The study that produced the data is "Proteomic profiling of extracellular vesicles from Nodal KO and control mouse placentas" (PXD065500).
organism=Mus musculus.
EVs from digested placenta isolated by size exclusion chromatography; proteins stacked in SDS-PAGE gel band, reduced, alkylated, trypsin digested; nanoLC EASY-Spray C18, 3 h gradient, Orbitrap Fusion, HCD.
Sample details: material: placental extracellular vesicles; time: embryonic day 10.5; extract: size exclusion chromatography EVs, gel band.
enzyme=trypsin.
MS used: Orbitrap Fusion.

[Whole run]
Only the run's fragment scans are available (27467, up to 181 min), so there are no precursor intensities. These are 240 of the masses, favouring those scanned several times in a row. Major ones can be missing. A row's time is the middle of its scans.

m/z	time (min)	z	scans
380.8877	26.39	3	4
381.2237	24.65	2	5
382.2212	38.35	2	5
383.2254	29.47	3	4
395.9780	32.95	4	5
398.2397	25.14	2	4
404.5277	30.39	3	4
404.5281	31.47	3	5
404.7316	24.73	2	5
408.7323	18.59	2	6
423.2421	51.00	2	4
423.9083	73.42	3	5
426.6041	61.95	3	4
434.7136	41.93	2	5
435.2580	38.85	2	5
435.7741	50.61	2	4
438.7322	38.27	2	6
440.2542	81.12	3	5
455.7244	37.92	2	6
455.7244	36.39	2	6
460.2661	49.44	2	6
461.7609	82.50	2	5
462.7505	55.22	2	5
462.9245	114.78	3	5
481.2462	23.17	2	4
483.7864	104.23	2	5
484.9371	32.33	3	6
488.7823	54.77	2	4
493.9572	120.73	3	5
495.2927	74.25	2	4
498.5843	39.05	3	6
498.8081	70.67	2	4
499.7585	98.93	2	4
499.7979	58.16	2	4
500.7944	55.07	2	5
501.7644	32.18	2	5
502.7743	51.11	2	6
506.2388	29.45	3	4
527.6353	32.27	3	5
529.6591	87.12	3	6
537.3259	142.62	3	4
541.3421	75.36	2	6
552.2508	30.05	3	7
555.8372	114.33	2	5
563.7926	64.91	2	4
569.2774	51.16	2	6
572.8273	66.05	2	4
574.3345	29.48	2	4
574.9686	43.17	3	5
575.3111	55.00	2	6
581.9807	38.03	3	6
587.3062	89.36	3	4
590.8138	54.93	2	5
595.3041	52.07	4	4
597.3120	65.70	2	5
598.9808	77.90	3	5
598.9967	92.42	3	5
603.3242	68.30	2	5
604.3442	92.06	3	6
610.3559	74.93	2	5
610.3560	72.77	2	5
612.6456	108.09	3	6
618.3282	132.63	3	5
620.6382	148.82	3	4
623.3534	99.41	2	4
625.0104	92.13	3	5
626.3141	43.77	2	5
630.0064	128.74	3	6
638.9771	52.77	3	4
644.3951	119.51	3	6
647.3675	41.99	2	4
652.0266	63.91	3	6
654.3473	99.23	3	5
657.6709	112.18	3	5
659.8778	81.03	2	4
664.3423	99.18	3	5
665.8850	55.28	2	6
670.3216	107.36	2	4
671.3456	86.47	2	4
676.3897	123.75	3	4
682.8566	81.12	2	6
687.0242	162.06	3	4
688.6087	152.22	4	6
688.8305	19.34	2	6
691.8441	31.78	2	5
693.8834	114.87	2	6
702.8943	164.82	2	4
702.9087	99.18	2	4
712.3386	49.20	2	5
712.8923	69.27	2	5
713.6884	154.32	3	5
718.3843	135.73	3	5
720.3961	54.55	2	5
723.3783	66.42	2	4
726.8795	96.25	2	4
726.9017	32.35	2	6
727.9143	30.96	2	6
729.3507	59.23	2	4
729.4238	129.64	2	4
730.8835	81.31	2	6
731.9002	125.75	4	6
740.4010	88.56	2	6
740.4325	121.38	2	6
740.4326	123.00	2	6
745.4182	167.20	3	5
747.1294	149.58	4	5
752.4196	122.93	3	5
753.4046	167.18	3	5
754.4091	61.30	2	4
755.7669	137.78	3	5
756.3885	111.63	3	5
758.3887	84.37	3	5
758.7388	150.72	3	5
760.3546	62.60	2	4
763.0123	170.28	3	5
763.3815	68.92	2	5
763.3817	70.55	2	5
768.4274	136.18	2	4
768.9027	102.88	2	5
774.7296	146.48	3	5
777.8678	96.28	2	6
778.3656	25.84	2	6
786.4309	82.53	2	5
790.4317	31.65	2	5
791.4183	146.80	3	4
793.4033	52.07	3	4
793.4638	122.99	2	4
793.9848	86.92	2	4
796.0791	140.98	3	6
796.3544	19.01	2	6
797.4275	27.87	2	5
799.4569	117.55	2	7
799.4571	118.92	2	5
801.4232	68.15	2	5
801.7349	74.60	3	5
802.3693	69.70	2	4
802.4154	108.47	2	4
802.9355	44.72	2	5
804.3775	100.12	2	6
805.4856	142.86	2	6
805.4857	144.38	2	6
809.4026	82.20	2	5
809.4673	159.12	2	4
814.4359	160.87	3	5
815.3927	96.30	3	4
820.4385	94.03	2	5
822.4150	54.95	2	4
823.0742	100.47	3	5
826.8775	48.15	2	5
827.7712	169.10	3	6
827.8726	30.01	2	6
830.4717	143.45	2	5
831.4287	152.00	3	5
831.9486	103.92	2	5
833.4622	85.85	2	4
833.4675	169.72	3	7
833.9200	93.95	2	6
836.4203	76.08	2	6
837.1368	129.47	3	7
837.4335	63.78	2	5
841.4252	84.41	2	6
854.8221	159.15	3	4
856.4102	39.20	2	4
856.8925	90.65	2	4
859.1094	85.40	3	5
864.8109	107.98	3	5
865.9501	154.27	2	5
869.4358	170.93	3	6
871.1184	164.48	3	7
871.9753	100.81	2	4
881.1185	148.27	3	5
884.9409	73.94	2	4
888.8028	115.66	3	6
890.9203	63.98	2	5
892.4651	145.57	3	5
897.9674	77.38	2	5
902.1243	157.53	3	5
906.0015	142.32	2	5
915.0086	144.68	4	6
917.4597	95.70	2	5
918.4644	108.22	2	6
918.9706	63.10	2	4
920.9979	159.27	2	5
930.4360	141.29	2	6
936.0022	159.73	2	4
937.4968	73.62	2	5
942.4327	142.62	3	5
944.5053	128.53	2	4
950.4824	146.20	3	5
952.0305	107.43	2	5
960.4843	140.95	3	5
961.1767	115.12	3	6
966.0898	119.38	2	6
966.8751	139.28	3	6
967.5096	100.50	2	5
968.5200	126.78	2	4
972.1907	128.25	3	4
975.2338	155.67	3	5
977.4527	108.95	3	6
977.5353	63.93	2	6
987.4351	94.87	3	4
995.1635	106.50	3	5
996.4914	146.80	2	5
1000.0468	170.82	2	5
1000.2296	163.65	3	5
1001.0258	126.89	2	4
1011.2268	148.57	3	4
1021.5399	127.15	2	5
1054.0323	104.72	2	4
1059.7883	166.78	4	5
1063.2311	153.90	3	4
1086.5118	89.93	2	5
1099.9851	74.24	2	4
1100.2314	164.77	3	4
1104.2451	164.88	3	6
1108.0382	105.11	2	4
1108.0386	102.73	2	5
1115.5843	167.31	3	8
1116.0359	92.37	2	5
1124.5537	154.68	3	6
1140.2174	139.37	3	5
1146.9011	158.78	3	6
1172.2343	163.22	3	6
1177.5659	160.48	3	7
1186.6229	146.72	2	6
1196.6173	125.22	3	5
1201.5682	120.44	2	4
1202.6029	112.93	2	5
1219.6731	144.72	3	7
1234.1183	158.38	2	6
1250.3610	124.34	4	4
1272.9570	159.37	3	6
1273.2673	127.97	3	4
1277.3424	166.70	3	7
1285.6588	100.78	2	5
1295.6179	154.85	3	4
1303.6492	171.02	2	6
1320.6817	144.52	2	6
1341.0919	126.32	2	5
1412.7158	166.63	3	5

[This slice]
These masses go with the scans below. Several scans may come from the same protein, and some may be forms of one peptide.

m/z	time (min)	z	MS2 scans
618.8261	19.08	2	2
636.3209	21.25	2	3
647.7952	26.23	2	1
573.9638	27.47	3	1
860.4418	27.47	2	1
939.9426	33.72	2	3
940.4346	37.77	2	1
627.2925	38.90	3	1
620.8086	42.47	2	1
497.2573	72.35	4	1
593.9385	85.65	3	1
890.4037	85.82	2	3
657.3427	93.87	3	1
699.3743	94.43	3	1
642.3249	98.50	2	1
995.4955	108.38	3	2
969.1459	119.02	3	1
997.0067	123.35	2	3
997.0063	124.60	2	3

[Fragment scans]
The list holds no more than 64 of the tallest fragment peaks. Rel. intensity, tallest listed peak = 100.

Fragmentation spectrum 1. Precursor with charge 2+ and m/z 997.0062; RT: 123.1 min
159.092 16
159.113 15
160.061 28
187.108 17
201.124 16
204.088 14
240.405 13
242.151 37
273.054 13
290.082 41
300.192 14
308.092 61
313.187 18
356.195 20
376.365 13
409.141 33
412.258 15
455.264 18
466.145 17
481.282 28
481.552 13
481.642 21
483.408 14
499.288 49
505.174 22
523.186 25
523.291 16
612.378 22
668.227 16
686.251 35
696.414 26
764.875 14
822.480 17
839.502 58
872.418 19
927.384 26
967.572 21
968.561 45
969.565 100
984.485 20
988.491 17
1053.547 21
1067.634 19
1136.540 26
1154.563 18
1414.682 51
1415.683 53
Assignments: y2 +C[+58.0055]Q 308.092 | y3 +T 409.141 | y4 +N 523.186 | y5 +Y 686.251 | y7 +QI 927.384 | b2 +SV 187.108 | b3 +L 300.192 | b5 +QA 499.288 | b6 +I 612.378 | b8 +NL 839.502 | b9 +Q 967.572 | y2-18 290.082 | y4-18 505.174 | y5-18 668.227 | b5-18 481.282 | b8-17 822.480 | a2 159.113 | prec-17^2 988.491 | int(LQ) 242.151 | int(LQA) 313.187 | int(NLQ) 356.195 | int(VLQA) 412.258 | int(NLQV) 455.264
Assignment: SVLQAINLQVQIYNTC[+58.0055]Q (90%)

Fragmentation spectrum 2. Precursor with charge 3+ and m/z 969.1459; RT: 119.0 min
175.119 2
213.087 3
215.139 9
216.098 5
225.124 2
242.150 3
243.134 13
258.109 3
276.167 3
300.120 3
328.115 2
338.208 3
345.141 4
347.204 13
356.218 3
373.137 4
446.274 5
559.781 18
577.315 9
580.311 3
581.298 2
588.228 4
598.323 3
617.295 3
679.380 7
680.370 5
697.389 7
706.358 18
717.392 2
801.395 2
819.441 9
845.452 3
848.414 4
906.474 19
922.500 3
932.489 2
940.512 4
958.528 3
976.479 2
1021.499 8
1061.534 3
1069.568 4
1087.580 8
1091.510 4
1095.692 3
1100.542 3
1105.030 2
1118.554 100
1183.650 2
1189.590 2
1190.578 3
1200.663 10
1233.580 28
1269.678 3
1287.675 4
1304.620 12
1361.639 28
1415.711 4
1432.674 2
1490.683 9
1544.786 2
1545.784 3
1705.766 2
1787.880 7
Assignments: y1 +R 175.119 | y2 +T 276.167 | y3 +A 347.204 | y4 +V 446.274 | y5 +M 577.315 | y6 +E 706.358 | y7 +I 819.441 | y8 +S 906.474 | y9 +D 1021.499 | y10 +P 1118.554 | y10^2 559.781 | y11 +D 1233.580 | y11^2 617.295 | y12 +A 1304.620 | y13 +G 1361.639 | y14 +E 1490.683 | y16 +SQ 1705.766 | y20^2 1105.030 | b2 +EL 243.134 | b3 +I 356.218 | b5 +QN 598.323 | b6 +V 697.389 | b8 +KD 940.512 | b9 +F 1087.580 | b10 +L 1200.663 | b13 +SQE 1544.786 | b16 +GAD 1787.880 | b20^2 1100.542 | b2-18 225.124 | b3-18 338.208 | b5-18 580.311 | b5-17 581.298 | b6-18 679.380 | b6-17 680.370 | b8-18 922.500 | b9-18 1069.568 | b10-17 1183.650 | b11-18 1269.678 | a2 215.139 | int(DP) 213.087 | int(SQ) 216.098 | int(IQ) 242.150 | int(QE) 258.109 | int(PDS) 300.120 | int(DPD) 328.115 | int(SQE) 345.141 | int(EGAD) 373.137 | b13 M+1 1545.784
Assignment: ELIQNVKDFLSQEGADPDSIEMVATR (99%)

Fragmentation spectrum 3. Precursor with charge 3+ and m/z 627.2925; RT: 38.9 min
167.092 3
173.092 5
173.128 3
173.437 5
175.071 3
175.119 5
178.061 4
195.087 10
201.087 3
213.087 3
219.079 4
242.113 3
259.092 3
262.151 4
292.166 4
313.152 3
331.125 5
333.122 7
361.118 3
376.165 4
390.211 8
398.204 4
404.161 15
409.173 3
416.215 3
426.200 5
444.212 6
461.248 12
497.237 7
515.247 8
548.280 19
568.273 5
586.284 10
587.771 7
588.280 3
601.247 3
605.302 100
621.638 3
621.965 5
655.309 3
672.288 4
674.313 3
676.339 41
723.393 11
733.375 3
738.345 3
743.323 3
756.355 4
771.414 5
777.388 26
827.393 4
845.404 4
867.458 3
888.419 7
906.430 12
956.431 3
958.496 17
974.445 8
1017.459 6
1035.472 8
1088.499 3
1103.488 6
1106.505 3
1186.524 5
Assignments: y1 +R 175.119 | y2 +S 262.151 | y3 +Q 390.211 | y4 +A 461.248 | y5 +S 548.280 | y6 +G 605.302 | y7 +A 676.339 | y8 +T 777.388 | y9 +E 906.430 | y10 +E 1035.472 | y11 +A 1106.505 | b4 331.125 | b5 +L 444.212 | b6 +A 515.247 | b7 +A 586.284 | b10 +STA 845.404 | b11 +E 974.445 | b12 +E 1103.488 | y6-17 588.280 | y9-18 888.419 | y10-18 1017.459 | y11-18 1088.499 | y14-18^2 674.313 | b5-18 426.200 | b6-18 497.237 | b7-18 568.273 | b8-18 655.309 | b9-18 756.355 | b10-18 827.393 | b11-18 956.431 | b13-18 1186.524 | a5 416.215 | int(TA) 173.092 | int(AE) 201.087 | int(EE) 259.092
Assignment: AGN(+0.98)SLAASTAEETAGSAQSR (95%)

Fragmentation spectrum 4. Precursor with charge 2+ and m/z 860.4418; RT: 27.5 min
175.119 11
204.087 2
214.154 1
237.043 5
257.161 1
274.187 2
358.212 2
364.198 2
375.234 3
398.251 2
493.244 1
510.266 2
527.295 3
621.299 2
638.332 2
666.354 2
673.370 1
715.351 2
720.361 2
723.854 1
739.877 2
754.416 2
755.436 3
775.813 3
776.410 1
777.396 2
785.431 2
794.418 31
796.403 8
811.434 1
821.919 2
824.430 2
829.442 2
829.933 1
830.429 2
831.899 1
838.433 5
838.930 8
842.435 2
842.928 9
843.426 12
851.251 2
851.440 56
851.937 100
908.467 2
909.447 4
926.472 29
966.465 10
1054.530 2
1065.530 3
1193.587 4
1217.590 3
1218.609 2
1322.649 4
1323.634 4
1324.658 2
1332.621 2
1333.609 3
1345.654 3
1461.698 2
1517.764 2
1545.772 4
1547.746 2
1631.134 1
Assignments: y1 +R 175.119 | y2 +V 274.187 | y3 +T 375.234 | y5 +YQ 666.354 | y6 +Q 794.418 | y7 +D 909.447 | y8 +G 966.465 | y9 +V 1065.530 | y10 +Q 1193.587 | y11 +E 1322.649 | y12^2 +R 739.877 | y13^2 +L 796.403 | b3 +QLR 398.251 | b4 +E 527.295 | b6 +QV 754.416 | b7 +G 811.434 | b8 +D 926.472 | b9 +Q 1054.530 | b10 +Y 1217.590 | b11 +Q 1345.654 | b12^2 +T 723.854 | b13 +V 1545.772 | y2-17 257.161 | y3-17 358.212 | y6-18 776.410 | y6-17 777.396 | y12-17 1461.698 | b4-17 510.266 | b5-17 638.332 | b8-18 908.467 | b12-17^2 715.351 | a2 214.154 | a13 1517.764 | prec-18^2 851.440 | prec-17^2 851.937 | b10 M+1 1218.609 | y11 M+1 1323.634 | y11 M+2 1324.658
Assignment: QLREQVGDQYQTVR (99%)

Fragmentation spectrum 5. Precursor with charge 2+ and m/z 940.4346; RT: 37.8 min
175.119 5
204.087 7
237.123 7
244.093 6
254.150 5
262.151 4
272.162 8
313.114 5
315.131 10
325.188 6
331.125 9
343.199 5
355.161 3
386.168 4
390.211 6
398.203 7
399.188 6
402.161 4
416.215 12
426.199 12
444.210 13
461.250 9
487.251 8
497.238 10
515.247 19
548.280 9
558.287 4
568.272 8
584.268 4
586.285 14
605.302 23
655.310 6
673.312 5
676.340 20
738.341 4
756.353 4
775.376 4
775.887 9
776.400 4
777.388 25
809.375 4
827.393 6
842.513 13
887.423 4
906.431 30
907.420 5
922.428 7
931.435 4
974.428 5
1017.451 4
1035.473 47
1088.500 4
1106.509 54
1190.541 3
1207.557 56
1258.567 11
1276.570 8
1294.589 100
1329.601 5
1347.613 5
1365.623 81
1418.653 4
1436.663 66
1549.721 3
The same neutral mass as scan 3, in a different charge state. The peaks in common include scan 3's y4, y5, y6, y7, y8, y9, y10 and y11.
Assignments: y1 +R 175.119 | y2 +S 262.151 | y3 +Q 390.211 | y4 +A 461.250 | y5 +S 548.280 | y6 +G 605.302 | y7 +A 676.340 | y8 +T 777.388 | y9 +E 906.431 | y10 +E 1035.473 | y11 +A 1106.509 | y12 +T 1207.557 | y13 +S 1294.589 | y14 +A 1365.623 | y15 +A 1436.663 | y16^2 +L 775.376 | b3 +AGN(+0.98) 244.093 | b4 +S 331.125 | b5 +L 444.210 | b6 +A 515.247 | b7 +A 586.285 | b8 +S 673.312 | y10-18 1017.451 | y11-18 1088.500 | y12-17 1190.541 | y13-18 1276.570 | y14-18 1347.613 | y15-18 1418.653 | b4-18 313.114 | b5-18 426.199 | b6-18 497.238 | b7-18 568.272 | b8-18 655.310 | b9-18 756.353 | b10-18 827.393 | a5 416.215 | a6 487.251 | a7 558.287 | prec-18^2 931.435 | int(SLA-18) 254.150 | int(SLA) 272.162 | int(SLAA) 343.199 | y9 M+1 907.420
Assignment: AGN(+0.98)SLAASTAEETAGSAQSR (95%)

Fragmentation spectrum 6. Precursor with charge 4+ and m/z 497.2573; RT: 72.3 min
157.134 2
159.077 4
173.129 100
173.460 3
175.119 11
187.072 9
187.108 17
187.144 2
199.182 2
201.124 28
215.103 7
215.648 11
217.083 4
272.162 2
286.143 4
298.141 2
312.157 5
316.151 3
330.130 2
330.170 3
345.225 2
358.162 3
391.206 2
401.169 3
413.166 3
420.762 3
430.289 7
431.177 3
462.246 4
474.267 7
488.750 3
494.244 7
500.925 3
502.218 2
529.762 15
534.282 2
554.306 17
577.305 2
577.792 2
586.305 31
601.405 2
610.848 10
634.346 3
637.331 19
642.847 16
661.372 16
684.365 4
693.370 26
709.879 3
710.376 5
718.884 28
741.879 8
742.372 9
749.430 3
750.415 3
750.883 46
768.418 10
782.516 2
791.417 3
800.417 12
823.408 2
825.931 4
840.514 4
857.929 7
Assignments: y1 +R 175.119 | y3 +VR 430.289 | y3^2 215.648 | y8^2 494.244 | y9^2 +A 529.762 | y10^2 +L 586.305 | y10^3 391.206 | y11^2 +I 642.847 | y12^2 +T 693.370 | y13^2 +D 750.883 | y13^3 500.925 | y14^2 +V 800.417 | y15^2 +D 857.929 | b2 +SL 201.124 | b3 +A 272.162 | y8-64^2 462.246 | y10-64^2 554.306 | y10-18^2 577.305 | y10-17^2 577.792 | y11-64^2 610.848 | y12-64^2 661.372 | y12-18^2 684.365 | y13-64^2 718.884 | y13-18^2 741.879 | y13-17^2 742.372 | y14-64^2 768.418 | y14-18^2 791.417 | y15-64^2 825.931 | a2 173.129 | int(AD-28) 159.077 | int(AD) 187.072 | int(DV-28) 187.108 | int(DV) 215.103 | int(DT) 217.083 | int(ADV) 286.143 | int(VDT-18) 298.141 | int(DTI-18) 312.157 | int(VDT) 316.151 | int(DVD) 330.130 | int(DTI) 330.170 | int(ADVD) 401.169 | int(DVDT) 431.177
Assignment: SLADVDTILAHTM(+15.99)GDVRR (99%)

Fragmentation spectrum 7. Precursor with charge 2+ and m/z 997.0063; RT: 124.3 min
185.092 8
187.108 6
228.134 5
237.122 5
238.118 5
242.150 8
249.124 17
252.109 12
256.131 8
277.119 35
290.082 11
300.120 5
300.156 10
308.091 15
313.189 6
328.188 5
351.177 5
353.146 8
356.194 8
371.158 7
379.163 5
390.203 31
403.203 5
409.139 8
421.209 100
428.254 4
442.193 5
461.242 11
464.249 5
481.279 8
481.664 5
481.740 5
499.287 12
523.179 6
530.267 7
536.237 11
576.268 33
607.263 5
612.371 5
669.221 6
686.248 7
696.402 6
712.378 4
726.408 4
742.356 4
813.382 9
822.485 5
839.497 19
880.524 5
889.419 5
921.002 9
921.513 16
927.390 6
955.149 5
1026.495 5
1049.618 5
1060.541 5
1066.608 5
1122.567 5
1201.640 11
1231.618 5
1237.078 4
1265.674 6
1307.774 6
The same precursor as scan 1. Shared peaks include scan 1's b5, b6, b8, y2, y3, y4, y5 and y7.
Assignments: y2 +C[+58.0055]Q 308.091 | y3 +T 409.139 | y4 +N 523.179 | y5 +Y 686.248 | y7 +QI 927.390 | b2 +SV 187.108 | b4 +LQ 428.254 | b5 +A 499.287 | b6 +I 612.371 | b7 +N 726.408 | b8 +L 839.497 | b10 +QV 1066.608 | b12 +QI 1307.774 | y2-18 290.082 | y5-17 669.221 | b5-18 481.279 | b8-17 822.485 | b10-17 1049.618 | int(LQA) 313.189 | int(NLQ) 356.194 | int(YNT) 379.163
Assignment: SVLQAINLQVQIYNTC[+58.0055]Q (90%)

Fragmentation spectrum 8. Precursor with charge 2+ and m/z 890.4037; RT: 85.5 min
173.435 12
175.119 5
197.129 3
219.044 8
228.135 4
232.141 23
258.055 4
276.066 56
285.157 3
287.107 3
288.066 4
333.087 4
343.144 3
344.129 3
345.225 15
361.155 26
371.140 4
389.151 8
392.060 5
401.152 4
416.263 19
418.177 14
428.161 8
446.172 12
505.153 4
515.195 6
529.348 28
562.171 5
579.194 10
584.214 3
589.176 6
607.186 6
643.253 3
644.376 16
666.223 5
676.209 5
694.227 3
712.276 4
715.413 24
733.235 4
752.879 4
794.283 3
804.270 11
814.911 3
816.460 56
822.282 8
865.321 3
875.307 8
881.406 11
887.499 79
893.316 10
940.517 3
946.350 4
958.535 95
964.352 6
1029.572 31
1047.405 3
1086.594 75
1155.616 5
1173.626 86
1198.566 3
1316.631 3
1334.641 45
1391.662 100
Assignments: y1 +R 175.119 | y2 +G 232.141 | y3 +L 345.225 | y4 +A 416.263 | y5 +L 529.348 | y6 +D 644.376 | y7 +A 715.413 | y8 +T 816.460 | y9 +A 887.499 | y10 +A 958.535 | y11 +A 1029.572 | y12 +G 1086.594 | y13 +S 1173.626 | y14 +C[+58.0055] 1334.641 | y15 +G 1391.662 | y16^2 +L 752.879 | b2 +C[+58.0055]G 219.044 | b3 +G 276.066 | b4 +L 389.151 | b5 +G 446.172 | b6 +C[+58.0055] 607.186 | b9 +SGA 822.282 | b10 +A 893.316 | b11 +A 964.352 | y10-18 940.517 | y13-18 1155.616 | y14-18 1316.631 | b3-18 258.055 | b4-18 371.140 | b5-18 428.161 | b6-18 589.176 | b7-18 676.209 | b8-18 733.235 | b9-18 804.270 | b10-18 875.307 | b11-18 946.350 | a4 361.155 | a5 418.177 | a6 579.194 | a9 794.283 | a10 865.321 | prec-18^2 881.406 | int(GGL) 228.135 | int(GGLG) 285.157
Assignment: C[+58.0055]GGLGC[+58.0055]SGAAATADLALGR (90%)

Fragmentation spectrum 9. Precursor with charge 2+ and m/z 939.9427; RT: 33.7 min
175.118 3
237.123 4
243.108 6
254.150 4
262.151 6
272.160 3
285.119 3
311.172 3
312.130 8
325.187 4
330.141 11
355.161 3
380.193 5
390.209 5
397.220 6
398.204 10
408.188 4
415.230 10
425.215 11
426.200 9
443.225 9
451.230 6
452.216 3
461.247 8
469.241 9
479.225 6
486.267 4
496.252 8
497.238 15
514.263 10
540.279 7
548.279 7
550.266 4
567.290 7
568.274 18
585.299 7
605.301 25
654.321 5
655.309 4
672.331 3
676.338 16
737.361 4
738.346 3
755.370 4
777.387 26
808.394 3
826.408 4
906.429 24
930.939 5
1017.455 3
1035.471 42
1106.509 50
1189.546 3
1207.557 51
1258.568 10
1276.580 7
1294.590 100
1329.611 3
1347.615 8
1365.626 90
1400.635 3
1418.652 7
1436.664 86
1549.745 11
Relative to scan 5, the neutral mass is about 0.98 Da lighter. Recurring here: that scan's y8, y9, y10, y11, y12, y13, y14 and y15. Moved by the same mass: that scan's b3 to 243.108, b4 to 330.141, b5 to 443.225, b6 to 514.263, b7 to 585.299.
Assignments: y1 +R 175.118 | y2 +S 262.151 | y3 +Q 390.209 | y4 +A 461.247 | y5 +S 548.279 | y6 +G 605.301 | y7 +A 676.338 | y8 +T 777.387 | y9 +E 906.429 | y10 +E 1035.471 | y11 +A 1106.509 | y12 +T 1207.557 | y13 +S 1294.590 | y14 +A 1365.626 | y15 +A 1436.664 | y16 +L 1549.745 | b3 +AGN 243.108 | b4 +S 330.141 | b5 +L 443.225 | b6 +A 514.263 | b7 +A 585.299 | b8 +S 672.331 | b16 1418.652 | y10-18 1017.455 | y12-18 1189.546 | y13-18 1276.580 | y14-18 1347.615 | b4-18 312.130 | b5-18 425.215 | b5-17 426.200 | b6-18 496.252 | b6-17 497.238 | b7-18 567.290 | b7-17 568.274 | b8-18 654.321 | b8-17 655.309 | b9-18 755.370 | b10-18 826.408 | b16-18 1400.635 | a5 415.230 | a6 486.267 | prec-18^2 930.939 | int(SLA-18) 254.150 | int(SLA) 272.160
Assignment: AGNSLAASTAEETAGSAQSR (99%)

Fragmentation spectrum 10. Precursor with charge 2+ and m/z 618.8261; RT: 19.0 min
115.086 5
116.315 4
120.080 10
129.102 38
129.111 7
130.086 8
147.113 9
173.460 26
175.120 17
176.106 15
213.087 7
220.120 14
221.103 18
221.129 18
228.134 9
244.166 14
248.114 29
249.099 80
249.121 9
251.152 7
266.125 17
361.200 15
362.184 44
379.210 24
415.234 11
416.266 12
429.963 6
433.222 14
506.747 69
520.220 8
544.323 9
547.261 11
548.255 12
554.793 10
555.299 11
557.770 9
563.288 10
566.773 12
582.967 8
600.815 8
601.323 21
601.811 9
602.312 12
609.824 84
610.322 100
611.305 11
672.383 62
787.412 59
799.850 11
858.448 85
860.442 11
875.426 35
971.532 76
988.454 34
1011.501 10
Assignments: y1 +R 175.120 | y4 +ALG 416.266 | y5 +Q 544.323 | y6 +Q 672.383 | y7 +N(+0.98) 787.412 | y8 +A 858.448 | y9 +L 971.532 | y10^2 +H 554.793 | b2 +QH 266.125 | b3 +L 379.210 | b2-18 248.114 | b2-17 249.099 | b3-18 361.200 | b3-17 362.184 | b4-17 433.222 | b5-18 547.261 | b5-17 548.255 | prec-18^2 609.824 | prec-17^2 610.322 | int(HL) 251.152 | Imm-R 129.111 | b2-18 M+1 249.121 | y10^2 M+1 555.299
Assignment: QHLAN(+0.98)QQALGR (90%)

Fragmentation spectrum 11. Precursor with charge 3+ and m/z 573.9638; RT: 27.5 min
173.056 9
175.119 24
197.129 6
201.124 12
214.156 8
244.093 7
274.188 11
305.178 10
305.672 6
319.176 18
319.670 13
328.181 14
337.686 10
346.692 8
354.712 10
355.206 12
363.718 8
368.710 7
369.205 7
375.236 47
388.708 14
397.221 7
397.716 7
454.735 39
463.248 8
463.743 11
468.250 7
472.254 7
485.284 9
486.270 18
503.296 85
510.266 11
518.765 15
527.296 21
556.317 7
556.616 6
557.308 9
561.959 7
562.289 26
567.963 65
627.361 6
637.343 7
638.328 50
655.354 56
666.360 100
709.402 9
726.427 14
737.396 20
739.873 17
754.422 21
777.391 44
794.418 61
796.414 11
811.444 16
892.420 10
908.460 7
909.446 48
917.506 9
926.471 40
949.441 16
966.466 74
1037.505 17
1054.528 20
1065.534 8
The same neutral mass as scan 4, at another charge and at about the same time. Recurring here: scan 4's y3, y5, y6, y7, y8, y9, y12^2 and y13^2.
Assignments: y1 +R 175.119 | y2 +V 274.188 | y3 +T 375.236 | y4 +Q 503.296 | y5 +Y 666.360 | y6 +Q 794.418 | y6^2 397.716 | y7 +D 909.446 | y8 +G 966.466 | y9 +V 1065.534 | y12^2 +REQ 739.873 | y13^2 +L 796.414 | b4 527.296 | b5 +Q 655.354 | b5^2 328.181 | b6 +V 754.422 | b7 +G 811.444 | b8 +D 926.471 | b8^2 463.743 | b9 +Q 1054.528 | y4-18 485.284 | y4-17 486.270 | y6-17 777.391 | y6-18^2 388.708 | y7-17 892.420 | y8-17 949.441 | b4-17 510.266 | b5-18 637.343 | b5-17 638.328 | b5-18^2 319.176 | b5-17^2 319.670 | b6-17 737.396 | b6-18^2 368.710 | b6-17^2 369.205 | b7-18^2 397.221 | b8-18 908.460 | b8-18^2 454.735 | b9-17 1037.505 | b9-18^2 518.765 | a2 214.156 | a5 627.361 | a6 726.427 | prec-18^3 567.963 | int(GD) 173.056 | int(TV) 201.124 | int(DQ) 244.093
Assignment: QLREQVGDQYQTVR (99%)

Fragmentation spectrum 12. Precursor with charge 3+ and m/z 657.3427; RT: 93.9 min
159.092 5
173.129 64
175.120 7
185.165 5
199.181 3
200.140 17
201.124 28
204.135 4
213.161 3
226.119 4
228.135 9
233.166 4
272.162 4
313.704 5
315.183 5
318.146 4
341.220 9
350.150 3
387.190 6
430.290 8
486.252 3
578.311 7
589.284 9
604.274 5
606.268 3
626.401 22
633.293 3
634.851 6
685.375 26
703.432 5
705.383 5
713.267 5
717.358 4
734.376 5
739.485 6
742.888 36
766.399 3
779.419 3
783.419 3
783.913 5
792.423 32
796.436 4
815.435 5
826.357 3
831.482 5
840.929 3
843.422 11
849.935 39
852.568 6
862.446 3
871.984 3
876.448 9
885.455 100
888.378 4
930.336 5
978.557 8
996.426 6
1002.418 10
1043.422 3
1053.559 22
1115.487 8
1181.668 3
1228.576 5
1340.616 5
Relative to scan 6, the neutral mass is about 15.99 Da lighter. The peaks in common include scan 6's b2, b3, y1 and y3. Moved by the same mass, divided by the ion's charge: that scan's y10^2 to 578.311, y11^2 to 634.851, y12^2 to 685.375, y13^2 to 742.888, y14^2 to 792.423.
Assignments: y1 +R 175.120 | y3 +VR 430.290 | y10^2 578.311 | y11^2 +I 634.851 | y12^2 +T 685.375 | y13^2 +D 742.888 | y14^2 +V 792.423 | y15^2 +D 849.935 | y16^2 +A 885.455 | b2 +SL 201.124 | b3 +A 272.162 | b4 +D 387.190 | y13-17^2 734.376 | y14-18^2 783.419 | y14-17^2 783.913 | y15-18^2 840.929 | y16-18^2 876.448 | a2 173.129
Assignment: SLADVDTILAHTMGDVRR (99%)

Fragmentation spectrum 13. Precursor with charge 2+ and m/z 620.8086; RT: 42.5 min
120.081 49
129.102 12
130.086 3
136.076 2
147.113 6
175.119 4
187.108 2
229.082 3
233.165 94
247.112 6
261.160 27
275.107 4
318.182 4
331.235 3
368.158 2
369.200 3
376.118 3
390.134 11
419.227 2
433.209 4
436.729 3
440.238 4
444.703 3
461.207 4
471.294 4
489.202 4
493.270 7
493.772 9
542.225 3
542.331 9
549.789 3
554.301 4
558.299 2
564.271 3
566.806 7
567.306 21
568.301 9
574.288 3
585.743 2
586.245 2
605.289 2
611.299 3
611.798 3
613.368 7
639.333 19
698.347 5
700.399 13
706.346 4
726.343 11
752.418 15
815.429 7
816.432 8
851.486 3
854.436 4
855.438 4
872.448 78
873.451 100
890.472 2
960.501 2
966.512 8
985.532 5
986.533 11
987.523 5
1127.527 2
Assignments: y1 +R 175.119 | y3 +GH 369.200 | y4 +A 440.238 | y5 +Q 568.301 | y6 +A 639.333 | y7 +L 752.418 | y8 +V 851.486 | y9 +D 966.512 | y10 +C[+58.0055] 1127.527 | y10^2 564.271 | b2 +LC[+58.0055] 275.107 | b3 +D 390.134 | b4 +V 489.202 | a2 247.112 | a4 461.207 | int(C[+58.0055]DV) 376.118
Assignment: LC[+58.0055]DVLAQAGHR (90%)

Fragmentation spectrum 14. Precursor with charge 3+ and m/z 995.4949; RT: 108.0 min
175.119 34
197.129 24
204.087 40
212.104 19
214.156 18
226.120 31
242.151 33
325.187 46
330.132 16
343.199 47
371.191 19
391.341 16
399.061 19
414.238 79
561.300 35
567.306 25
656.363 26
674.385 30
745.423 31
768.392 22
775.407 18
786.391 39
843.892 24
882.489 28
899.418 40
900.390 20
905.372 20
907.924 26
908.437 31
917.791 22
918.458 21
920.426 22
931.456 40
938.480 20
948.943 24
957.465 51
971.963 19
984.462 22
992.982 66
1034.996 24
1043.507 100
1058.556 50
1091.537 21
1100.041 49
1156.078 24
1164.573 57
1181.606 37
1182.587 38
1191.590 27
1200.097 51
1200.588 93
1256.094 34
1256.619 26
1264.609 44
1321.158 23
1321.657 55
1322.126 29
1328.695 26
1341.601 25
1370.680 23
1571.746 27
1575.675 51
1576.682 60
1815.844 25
Assignments: y1 +R 175.119 | y5 561.300 | y6 +L 674.385 | y7 +A 745.423 | y8 +H 882.489 | y11 +NAN 1181.606 | y12 +F 1328.695 | y14 +EN 1571.746 | y14^2 786.391 | y15^2 +D 843.892 | y16^2 +Q 907.924 | y17^2 +V 957.465 | y18^2 +A 992.982 | y19^2 +T 1043.507 | y20^2 +L 1100.041 | y21^2 +E 1164.573 | y22^2 +A 1200.097 | y23^2 +E 1264.609 | y24^2 +L 1321.158 | b3 +LTQ 343.199 | b6 +LEA 656.363 | y16-17^2 899.418 | y17-17^2 948.943 | y18-17^2 984.462 | y19-17^2 1034.996 | y20-17^2 1091.537 | y22-17^2 1191.590 | y23-17^2 1256.094 | b2-18 197.129 | b3-18 325.187 | b5-18 567.306 | b7-17 768.392 | int(QL-28) 214.156 | int(QL) 242.151 | int(EAE) 330.132 | int(QLE) 371.191 | y16^2 M+1 908.437 | y22^2 M+1 1200.588 | y24^2 M+1 1321.657
Assignment: LTQLEAELTAVQDENFNANHALSGLER picked at isotope +1 (90%)

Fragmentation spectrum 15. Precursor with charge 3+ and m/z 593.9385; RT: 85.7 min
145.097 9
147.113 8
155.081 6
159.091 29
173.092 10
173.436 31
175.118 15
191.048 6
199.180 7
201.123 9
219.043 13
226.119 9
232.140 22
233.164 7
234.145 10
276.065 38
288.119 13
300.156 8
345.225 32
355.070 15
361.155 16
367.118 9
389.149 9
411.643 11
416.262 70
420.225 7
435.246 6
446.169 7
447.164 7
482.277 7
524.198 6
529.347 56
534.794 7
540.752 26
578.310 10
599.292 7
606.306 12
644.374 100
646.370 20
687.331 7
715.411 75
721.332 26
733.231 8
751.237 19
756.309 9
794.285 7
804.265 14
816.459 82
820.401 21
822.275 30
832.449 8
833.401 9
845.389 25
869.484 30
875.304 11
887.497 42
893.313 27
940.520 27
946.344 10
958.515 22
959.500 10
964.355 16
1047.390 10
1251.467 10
The same neutral mass as scan 8, in a different charge state and at about the same time. Shared peaks include that scan's y2, y3, y4, y5, y6, y7, y8 and y9.
Assignments: y1 +R 175.118 | y2 +G 232.140 | y3 +L 345.225 | y4 +A 416.262 | y5 +L 529.347 | y6 +D 644.374 | y7 +A 715.411 | y8 +T 816.459 | y9 +A 887.497 | b2 +C[+58.0055]G 219.043 | b3 +G 276.065 | b4 +L 389.149 | b5 +G 446.169 | b8 +C[+58.0055]SG 751.237 | b9 +A 822.275 | b10 +A 893.313 | b11 +A 964.355 | b14 +TAD 1251.467 | y9-18 869.484 | y9-18^2 435.246 | y10-18 940.520 | y12-18^2 534.794 | y13-18^2 578.310 | y15-18^2 687.331 | b8-18 733.231 | b9-18 804.265 | b10-18 875.304 | b11-18 946.344 | b12-18 1047.390 | a2 191.048 | a4 361.155 | a9 794.285 | int(AT-28) 145.097 | int(AT-18) 155.081 | int(AT) 173.092 | int(TAD) 288.119 | int(ADL) 300.156
Assignment: C[+58.0055]GGLGC[+58.0055]SGAAATADLALGR (90%)
Probable second peptide in the scan: LSEKEEEIVDWWSK, 3+, precursor 593.29. Ions: y1 147.113 | b2 201.123 | y2 234.145 | y3 420.225 | y4 606.306 | y5 721.332 | y6 820.401 | b7 845.389

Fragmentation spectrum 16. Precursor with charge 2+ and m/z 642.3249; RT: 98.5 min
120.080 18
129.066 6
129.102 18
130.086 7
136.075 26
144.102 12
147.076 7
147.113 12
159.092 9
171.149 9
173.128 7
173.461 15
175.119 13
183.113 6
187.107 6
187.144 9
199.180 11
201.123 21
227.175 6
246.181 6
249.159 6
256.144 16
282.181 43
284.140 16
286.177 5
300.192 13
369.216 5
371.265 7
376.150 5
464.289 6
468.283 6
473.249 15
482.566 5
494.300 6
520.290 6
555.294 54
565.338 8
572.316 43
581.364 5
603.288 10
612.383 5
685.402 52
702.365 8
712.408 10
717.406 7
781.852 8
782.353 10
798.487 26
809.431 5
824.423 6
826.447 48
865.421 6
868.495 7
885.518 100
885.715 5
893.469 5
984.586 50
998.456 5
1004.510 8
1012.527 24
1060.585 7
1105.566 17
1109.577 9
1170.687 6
Assignments: y1 +K 147.113 | y2 +V 246.181 | y4 +FT 494.300 | y5 +A 565.338 | y6 +F 712.408 | y7 +N 826.447 | y8 +W 1012.527 | y9 +P 1109.577 | y9^2 555.294 | y1-18 129.102 | y1-17 130.086 | y7-17 809.431 | a2 147.076 | Imm-F 120.080 | Imm-W 159.092
Assignment: SSPWNFAFTVK (99%)
Probable second peptide in the scan: LSVVSLLVNSPR, 2+, precursor 642.39. Ions: y1 175.119 | b2 201.123 | b3 300.192 | y4 473.249 | y5 572.316 | y6 685.402 | y7 798.487 | y8 885.518 | y9 984.586 | y11 1170.687

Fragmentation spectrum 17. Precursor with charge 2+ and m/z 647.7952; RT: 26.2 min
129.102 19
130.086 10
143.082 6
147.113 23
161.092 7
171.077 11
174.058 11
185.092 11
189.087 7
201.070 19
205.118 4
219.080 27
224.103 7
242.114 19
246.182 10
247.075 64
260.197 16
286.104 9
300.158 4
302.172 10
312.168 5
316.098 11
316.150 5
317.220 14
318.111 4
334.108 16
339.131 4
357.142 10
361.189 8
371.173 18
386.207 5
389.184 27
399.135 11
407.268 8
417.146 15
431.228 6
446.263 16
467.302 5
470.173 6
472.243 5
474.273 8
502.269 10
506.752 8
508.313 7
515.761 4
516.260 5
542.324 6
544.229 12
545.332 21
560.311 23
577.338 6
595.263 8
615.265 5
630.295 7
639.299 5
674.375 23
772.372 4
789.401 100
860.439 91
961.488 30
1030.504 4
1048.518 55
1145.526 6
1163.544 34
Assignments: y1 +K 147.113 | y2 +V 246.182 | y11 1163.544 | y1-18 129.102 | y1-17 130.086 | y11-18 1145.526 | prec-17^2 639.299
Assignment: MTTETGPDSEVK (90%)

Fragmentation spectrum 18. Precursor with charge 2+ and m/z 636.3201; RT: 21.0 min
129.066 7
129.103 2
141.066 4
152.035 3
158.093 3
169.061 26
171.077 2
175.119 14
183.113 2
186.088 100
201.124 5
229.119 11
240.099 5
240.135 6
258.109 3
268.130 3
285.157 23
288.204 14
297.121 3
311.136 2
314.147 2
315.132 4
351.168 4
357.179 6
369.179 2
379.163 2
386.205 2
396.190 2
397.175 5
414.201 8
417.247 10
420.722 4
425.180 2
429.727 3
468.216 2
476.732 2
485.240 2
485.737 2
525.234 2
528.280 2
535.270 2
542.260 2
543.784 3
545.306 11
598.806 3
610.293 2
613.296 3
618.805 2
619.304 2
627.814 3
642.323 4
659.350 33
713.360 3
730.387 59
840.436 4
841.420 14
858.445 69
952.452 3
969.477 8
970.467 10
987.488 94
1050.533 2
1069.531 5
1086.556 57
Assignments: y1 +R 175.119 | y2 +L 288.204 | y3 +E 417.247 | y4 +Q 545.306 | y5 +N 659.350 | y6 +A 730.387 | y7 +Q 858.445 | y7^2 429.727 | y8 +E 987.488 | y9 +V 1086.556 | y9^2 543.784 | b2 +GQ 186.088 | b3 +V 285.157 | b4 +E 414.201 | b5 +Q 542.260 | b6 +A 613.296 | y4-17 528.280 | y5-17 642.323 | y6-17 713.360 | y7-18 840.436 | y7-17 841.420 | y7-18^2 420.722 | y8-18 969.477 | y8-17 970.467 | y8-18^2 485.240 | y8-17^2 485.737 | y9-17 1069.531 | y9-17^2 535.270 | y10-18^2 598.806 | b2-17 169.061 | b3-17 268.130 | b4-18 396.190 | b4-17 397.175 | b5-17 525.234 | a2 158.093 | a4 386.205 | prec-17^2 627.814 | int(VE-28) 201.124 | int(VE) 229.119 | int(EQ-18) 240.099 | int(EQ) 258.109 | int(QAN) 314.147 | int(QVE) 357.179
Assignment: GQVEQANQELR (99%)

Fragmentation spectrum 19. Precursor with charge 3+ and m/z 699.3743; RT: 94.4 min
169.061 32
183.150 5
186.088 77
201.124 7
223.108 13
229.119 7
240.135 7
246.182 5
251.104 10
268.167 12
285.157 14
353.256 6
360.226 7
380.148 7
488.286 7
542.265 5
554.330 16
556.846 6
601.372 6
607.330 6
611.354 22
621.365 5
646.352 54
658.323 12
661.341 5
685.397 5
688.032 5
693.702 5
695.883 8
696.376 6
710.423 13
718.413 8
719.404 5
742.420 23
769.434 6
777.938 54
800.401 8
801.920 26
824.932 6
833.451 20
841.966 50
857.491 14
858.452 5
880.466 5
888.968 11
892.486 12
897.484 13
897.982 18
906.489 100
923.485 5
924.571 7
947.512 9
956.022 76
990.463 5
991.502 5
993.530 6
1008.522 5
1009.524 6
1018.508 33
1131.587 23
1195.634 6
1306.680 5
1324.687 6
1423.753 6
Against scan 18, this peptide measures about 824.48 Da heavier. Recurring here: that scan's b2, b3 and b5. Moved by the same mass, divided by the ion's charge: scan 18's y7^2 to 841.966 (y14^2 here), y9^2 to 956.022 (y16^2 here).
Assignments: y2 +VK 246.182 | y3 +N 360.226 | y4 +Q 488.286 | y5 +I 601.372 | y9^2 556.846 | y10^2 +E 621.365 | y11^2 +Q 685.397 | y12^2 +N 742.420 | y13^2 +A 777.938 | y14^2 +Q 841.966 | y15^2 +E 906.489 | y16^2 +V 956.022 | b2 +GQ 186.088 | b3 +V 285.157 | b5 +EQ 542.265 | y14-17^2 833.451 | y15-18^2 897.484 | y15-17^2 897.982 | y16-17^2 947.512 | b2-17 169.061 | prec-17^3 693.702 | int(VE-28) 201.124 | int(VE) 229.119
Assignment: GQVEQANQELRELIQNVK (99%)

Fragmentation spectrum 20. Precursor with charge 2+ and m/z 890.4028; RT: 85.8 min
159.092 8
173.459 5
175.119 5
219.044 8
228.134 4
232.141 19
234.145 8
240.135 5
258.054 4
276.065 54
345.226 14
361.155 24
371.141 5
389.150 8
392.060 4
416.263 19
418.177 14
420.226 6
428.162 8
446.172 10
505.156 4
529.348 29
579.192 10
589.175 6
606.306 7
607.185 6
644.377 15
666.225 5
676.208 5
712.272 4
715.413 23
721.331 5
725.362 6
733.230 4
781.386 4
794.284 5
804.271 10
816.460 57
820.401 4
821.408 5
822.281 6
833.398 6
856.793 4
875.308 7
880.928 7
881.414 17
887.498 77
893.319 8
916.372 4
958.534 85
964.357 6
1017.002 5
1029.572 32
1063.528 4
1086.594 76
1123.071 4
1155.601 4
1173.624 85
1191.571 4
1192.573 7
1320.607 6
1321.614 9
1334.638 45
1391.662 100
The same precursor as scan 8 and at about the same time. Shared peaks include that scan's y8, y9, y10, y11, y12, y13, y14 and y15.
Assignments: y1 +R 175.119 | y2 +G 232.141 | y3 +L 345.226 | y4 +A 416.263 | y5 +L 529.348 | y6 +D 644.377 | y7 +A 715.413 | y8 +T 816.460 | y9 +A 887.498 | y10 +A 958.534 | y11 +A 1029.572 | y12 +G 1086.594 | y13 +S 1173.624 | y14 +C[+58.0055] 1334.638 | y15 +G 1391.662 | y17^2 +GL 781.386 | b2 +C[+58.0055]G 219.044 | b3 +G 276.065 | b4 +L 389.150 | b5 +G 446.172 | b6 +C[+58.0055] 607.185 | b9 +SGA 822.281 | b10 +A 893.319 | b11 +A 964.357 | b3-18 258.054 | b4-18 371.141 | b5-18 428.162 | b6-18 589.175 | b7-18 676.208 | b8-18 733.230 | b9-18 804.271 | b10-18 875.308 | a4 361.155 | a5 418.177 | a6 579.192 | a9 794.284 | int(GGL) 228.134
Assignment: C[+58.0055]GGLGC[+58.0055]SGAAATADLALGR (90%)

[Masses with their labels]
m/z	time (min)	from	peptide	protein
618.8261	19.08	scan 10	QHLAN(+0.98)QQALGR	Lamb2
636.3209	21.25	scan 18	GQVEQANQELR	Lamb2
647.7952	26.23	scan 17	MTTETGPDSEVK	Epb41l1
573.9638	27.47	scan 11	QLREQVGDQYQTVR	Lamb2
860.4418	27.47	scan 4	QLREQVGDQYQTVR	Lamb2
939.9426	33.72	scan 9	AGNSLAASTAEETAGSAQSR	Lamb2
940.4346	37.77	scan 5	AGN(+0.98)SLAASTAEETAGSAQSR	Lamb2
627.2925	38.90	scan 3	AGN(+0.98)SLAASTAEETAGSAQSR	Lamb2
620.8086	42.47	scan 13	LC[+58.0055]DVLAQAGHR	Suox
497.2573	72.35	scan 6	SLADVDTILAHTM(+15.99)GDVRR	Lamb2
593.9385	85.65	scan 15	C[+58.0055]GGLGC[+58.0055]SGAAATADLALGR	Lamb2
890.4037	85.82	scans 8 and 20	C[+58.0055]GGLGC[+58.0055]SGAAATADLALGR	Lamb2
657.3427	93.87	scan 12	SLADVDTILAHTMGDVRR	Lamb2
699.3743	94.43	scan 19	GQVEQANQELRELIQNVK	Lamb2
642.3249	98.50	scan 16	SSPWNFAFTVK	Epb41l1
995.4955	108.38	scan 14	LTQLEAELTAVQDENFNANHALSGLER picked at isotope +1	Lamb2
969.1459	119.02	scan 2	ELIQNVKDFLSQEGADPDSIEMVATR	Lamb2
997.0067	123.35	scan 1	SVLQAINLQVQIYNTC[+58.0055]Q	Lamb2
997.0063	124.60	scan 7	SVLQAINLQVQIYNTC[+58.0055]Q	Lamb2

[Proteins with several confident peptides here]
- Scans 1, 2, 3, 4, 5, 6, 7, 8, 9, 10, 11, 12, 14, 15, 18, 19 and 20: 10 peptides of Laminin subunit beta-2 (Lamb2, Q61292). These scans cover residues 1277-1303, 1383-1393, 1438-1456, 1504-1540, 1566-1583, 1676-1695, 1702-1715 and 1783-1799 of its 1799 residues.
- Scans 16 and 17: 2 peptides of Band 4.1-like protein 1 (Epb41l1, Q9Z2H5). These scans cover residues 1-12 and 164-174 of its 879 residues.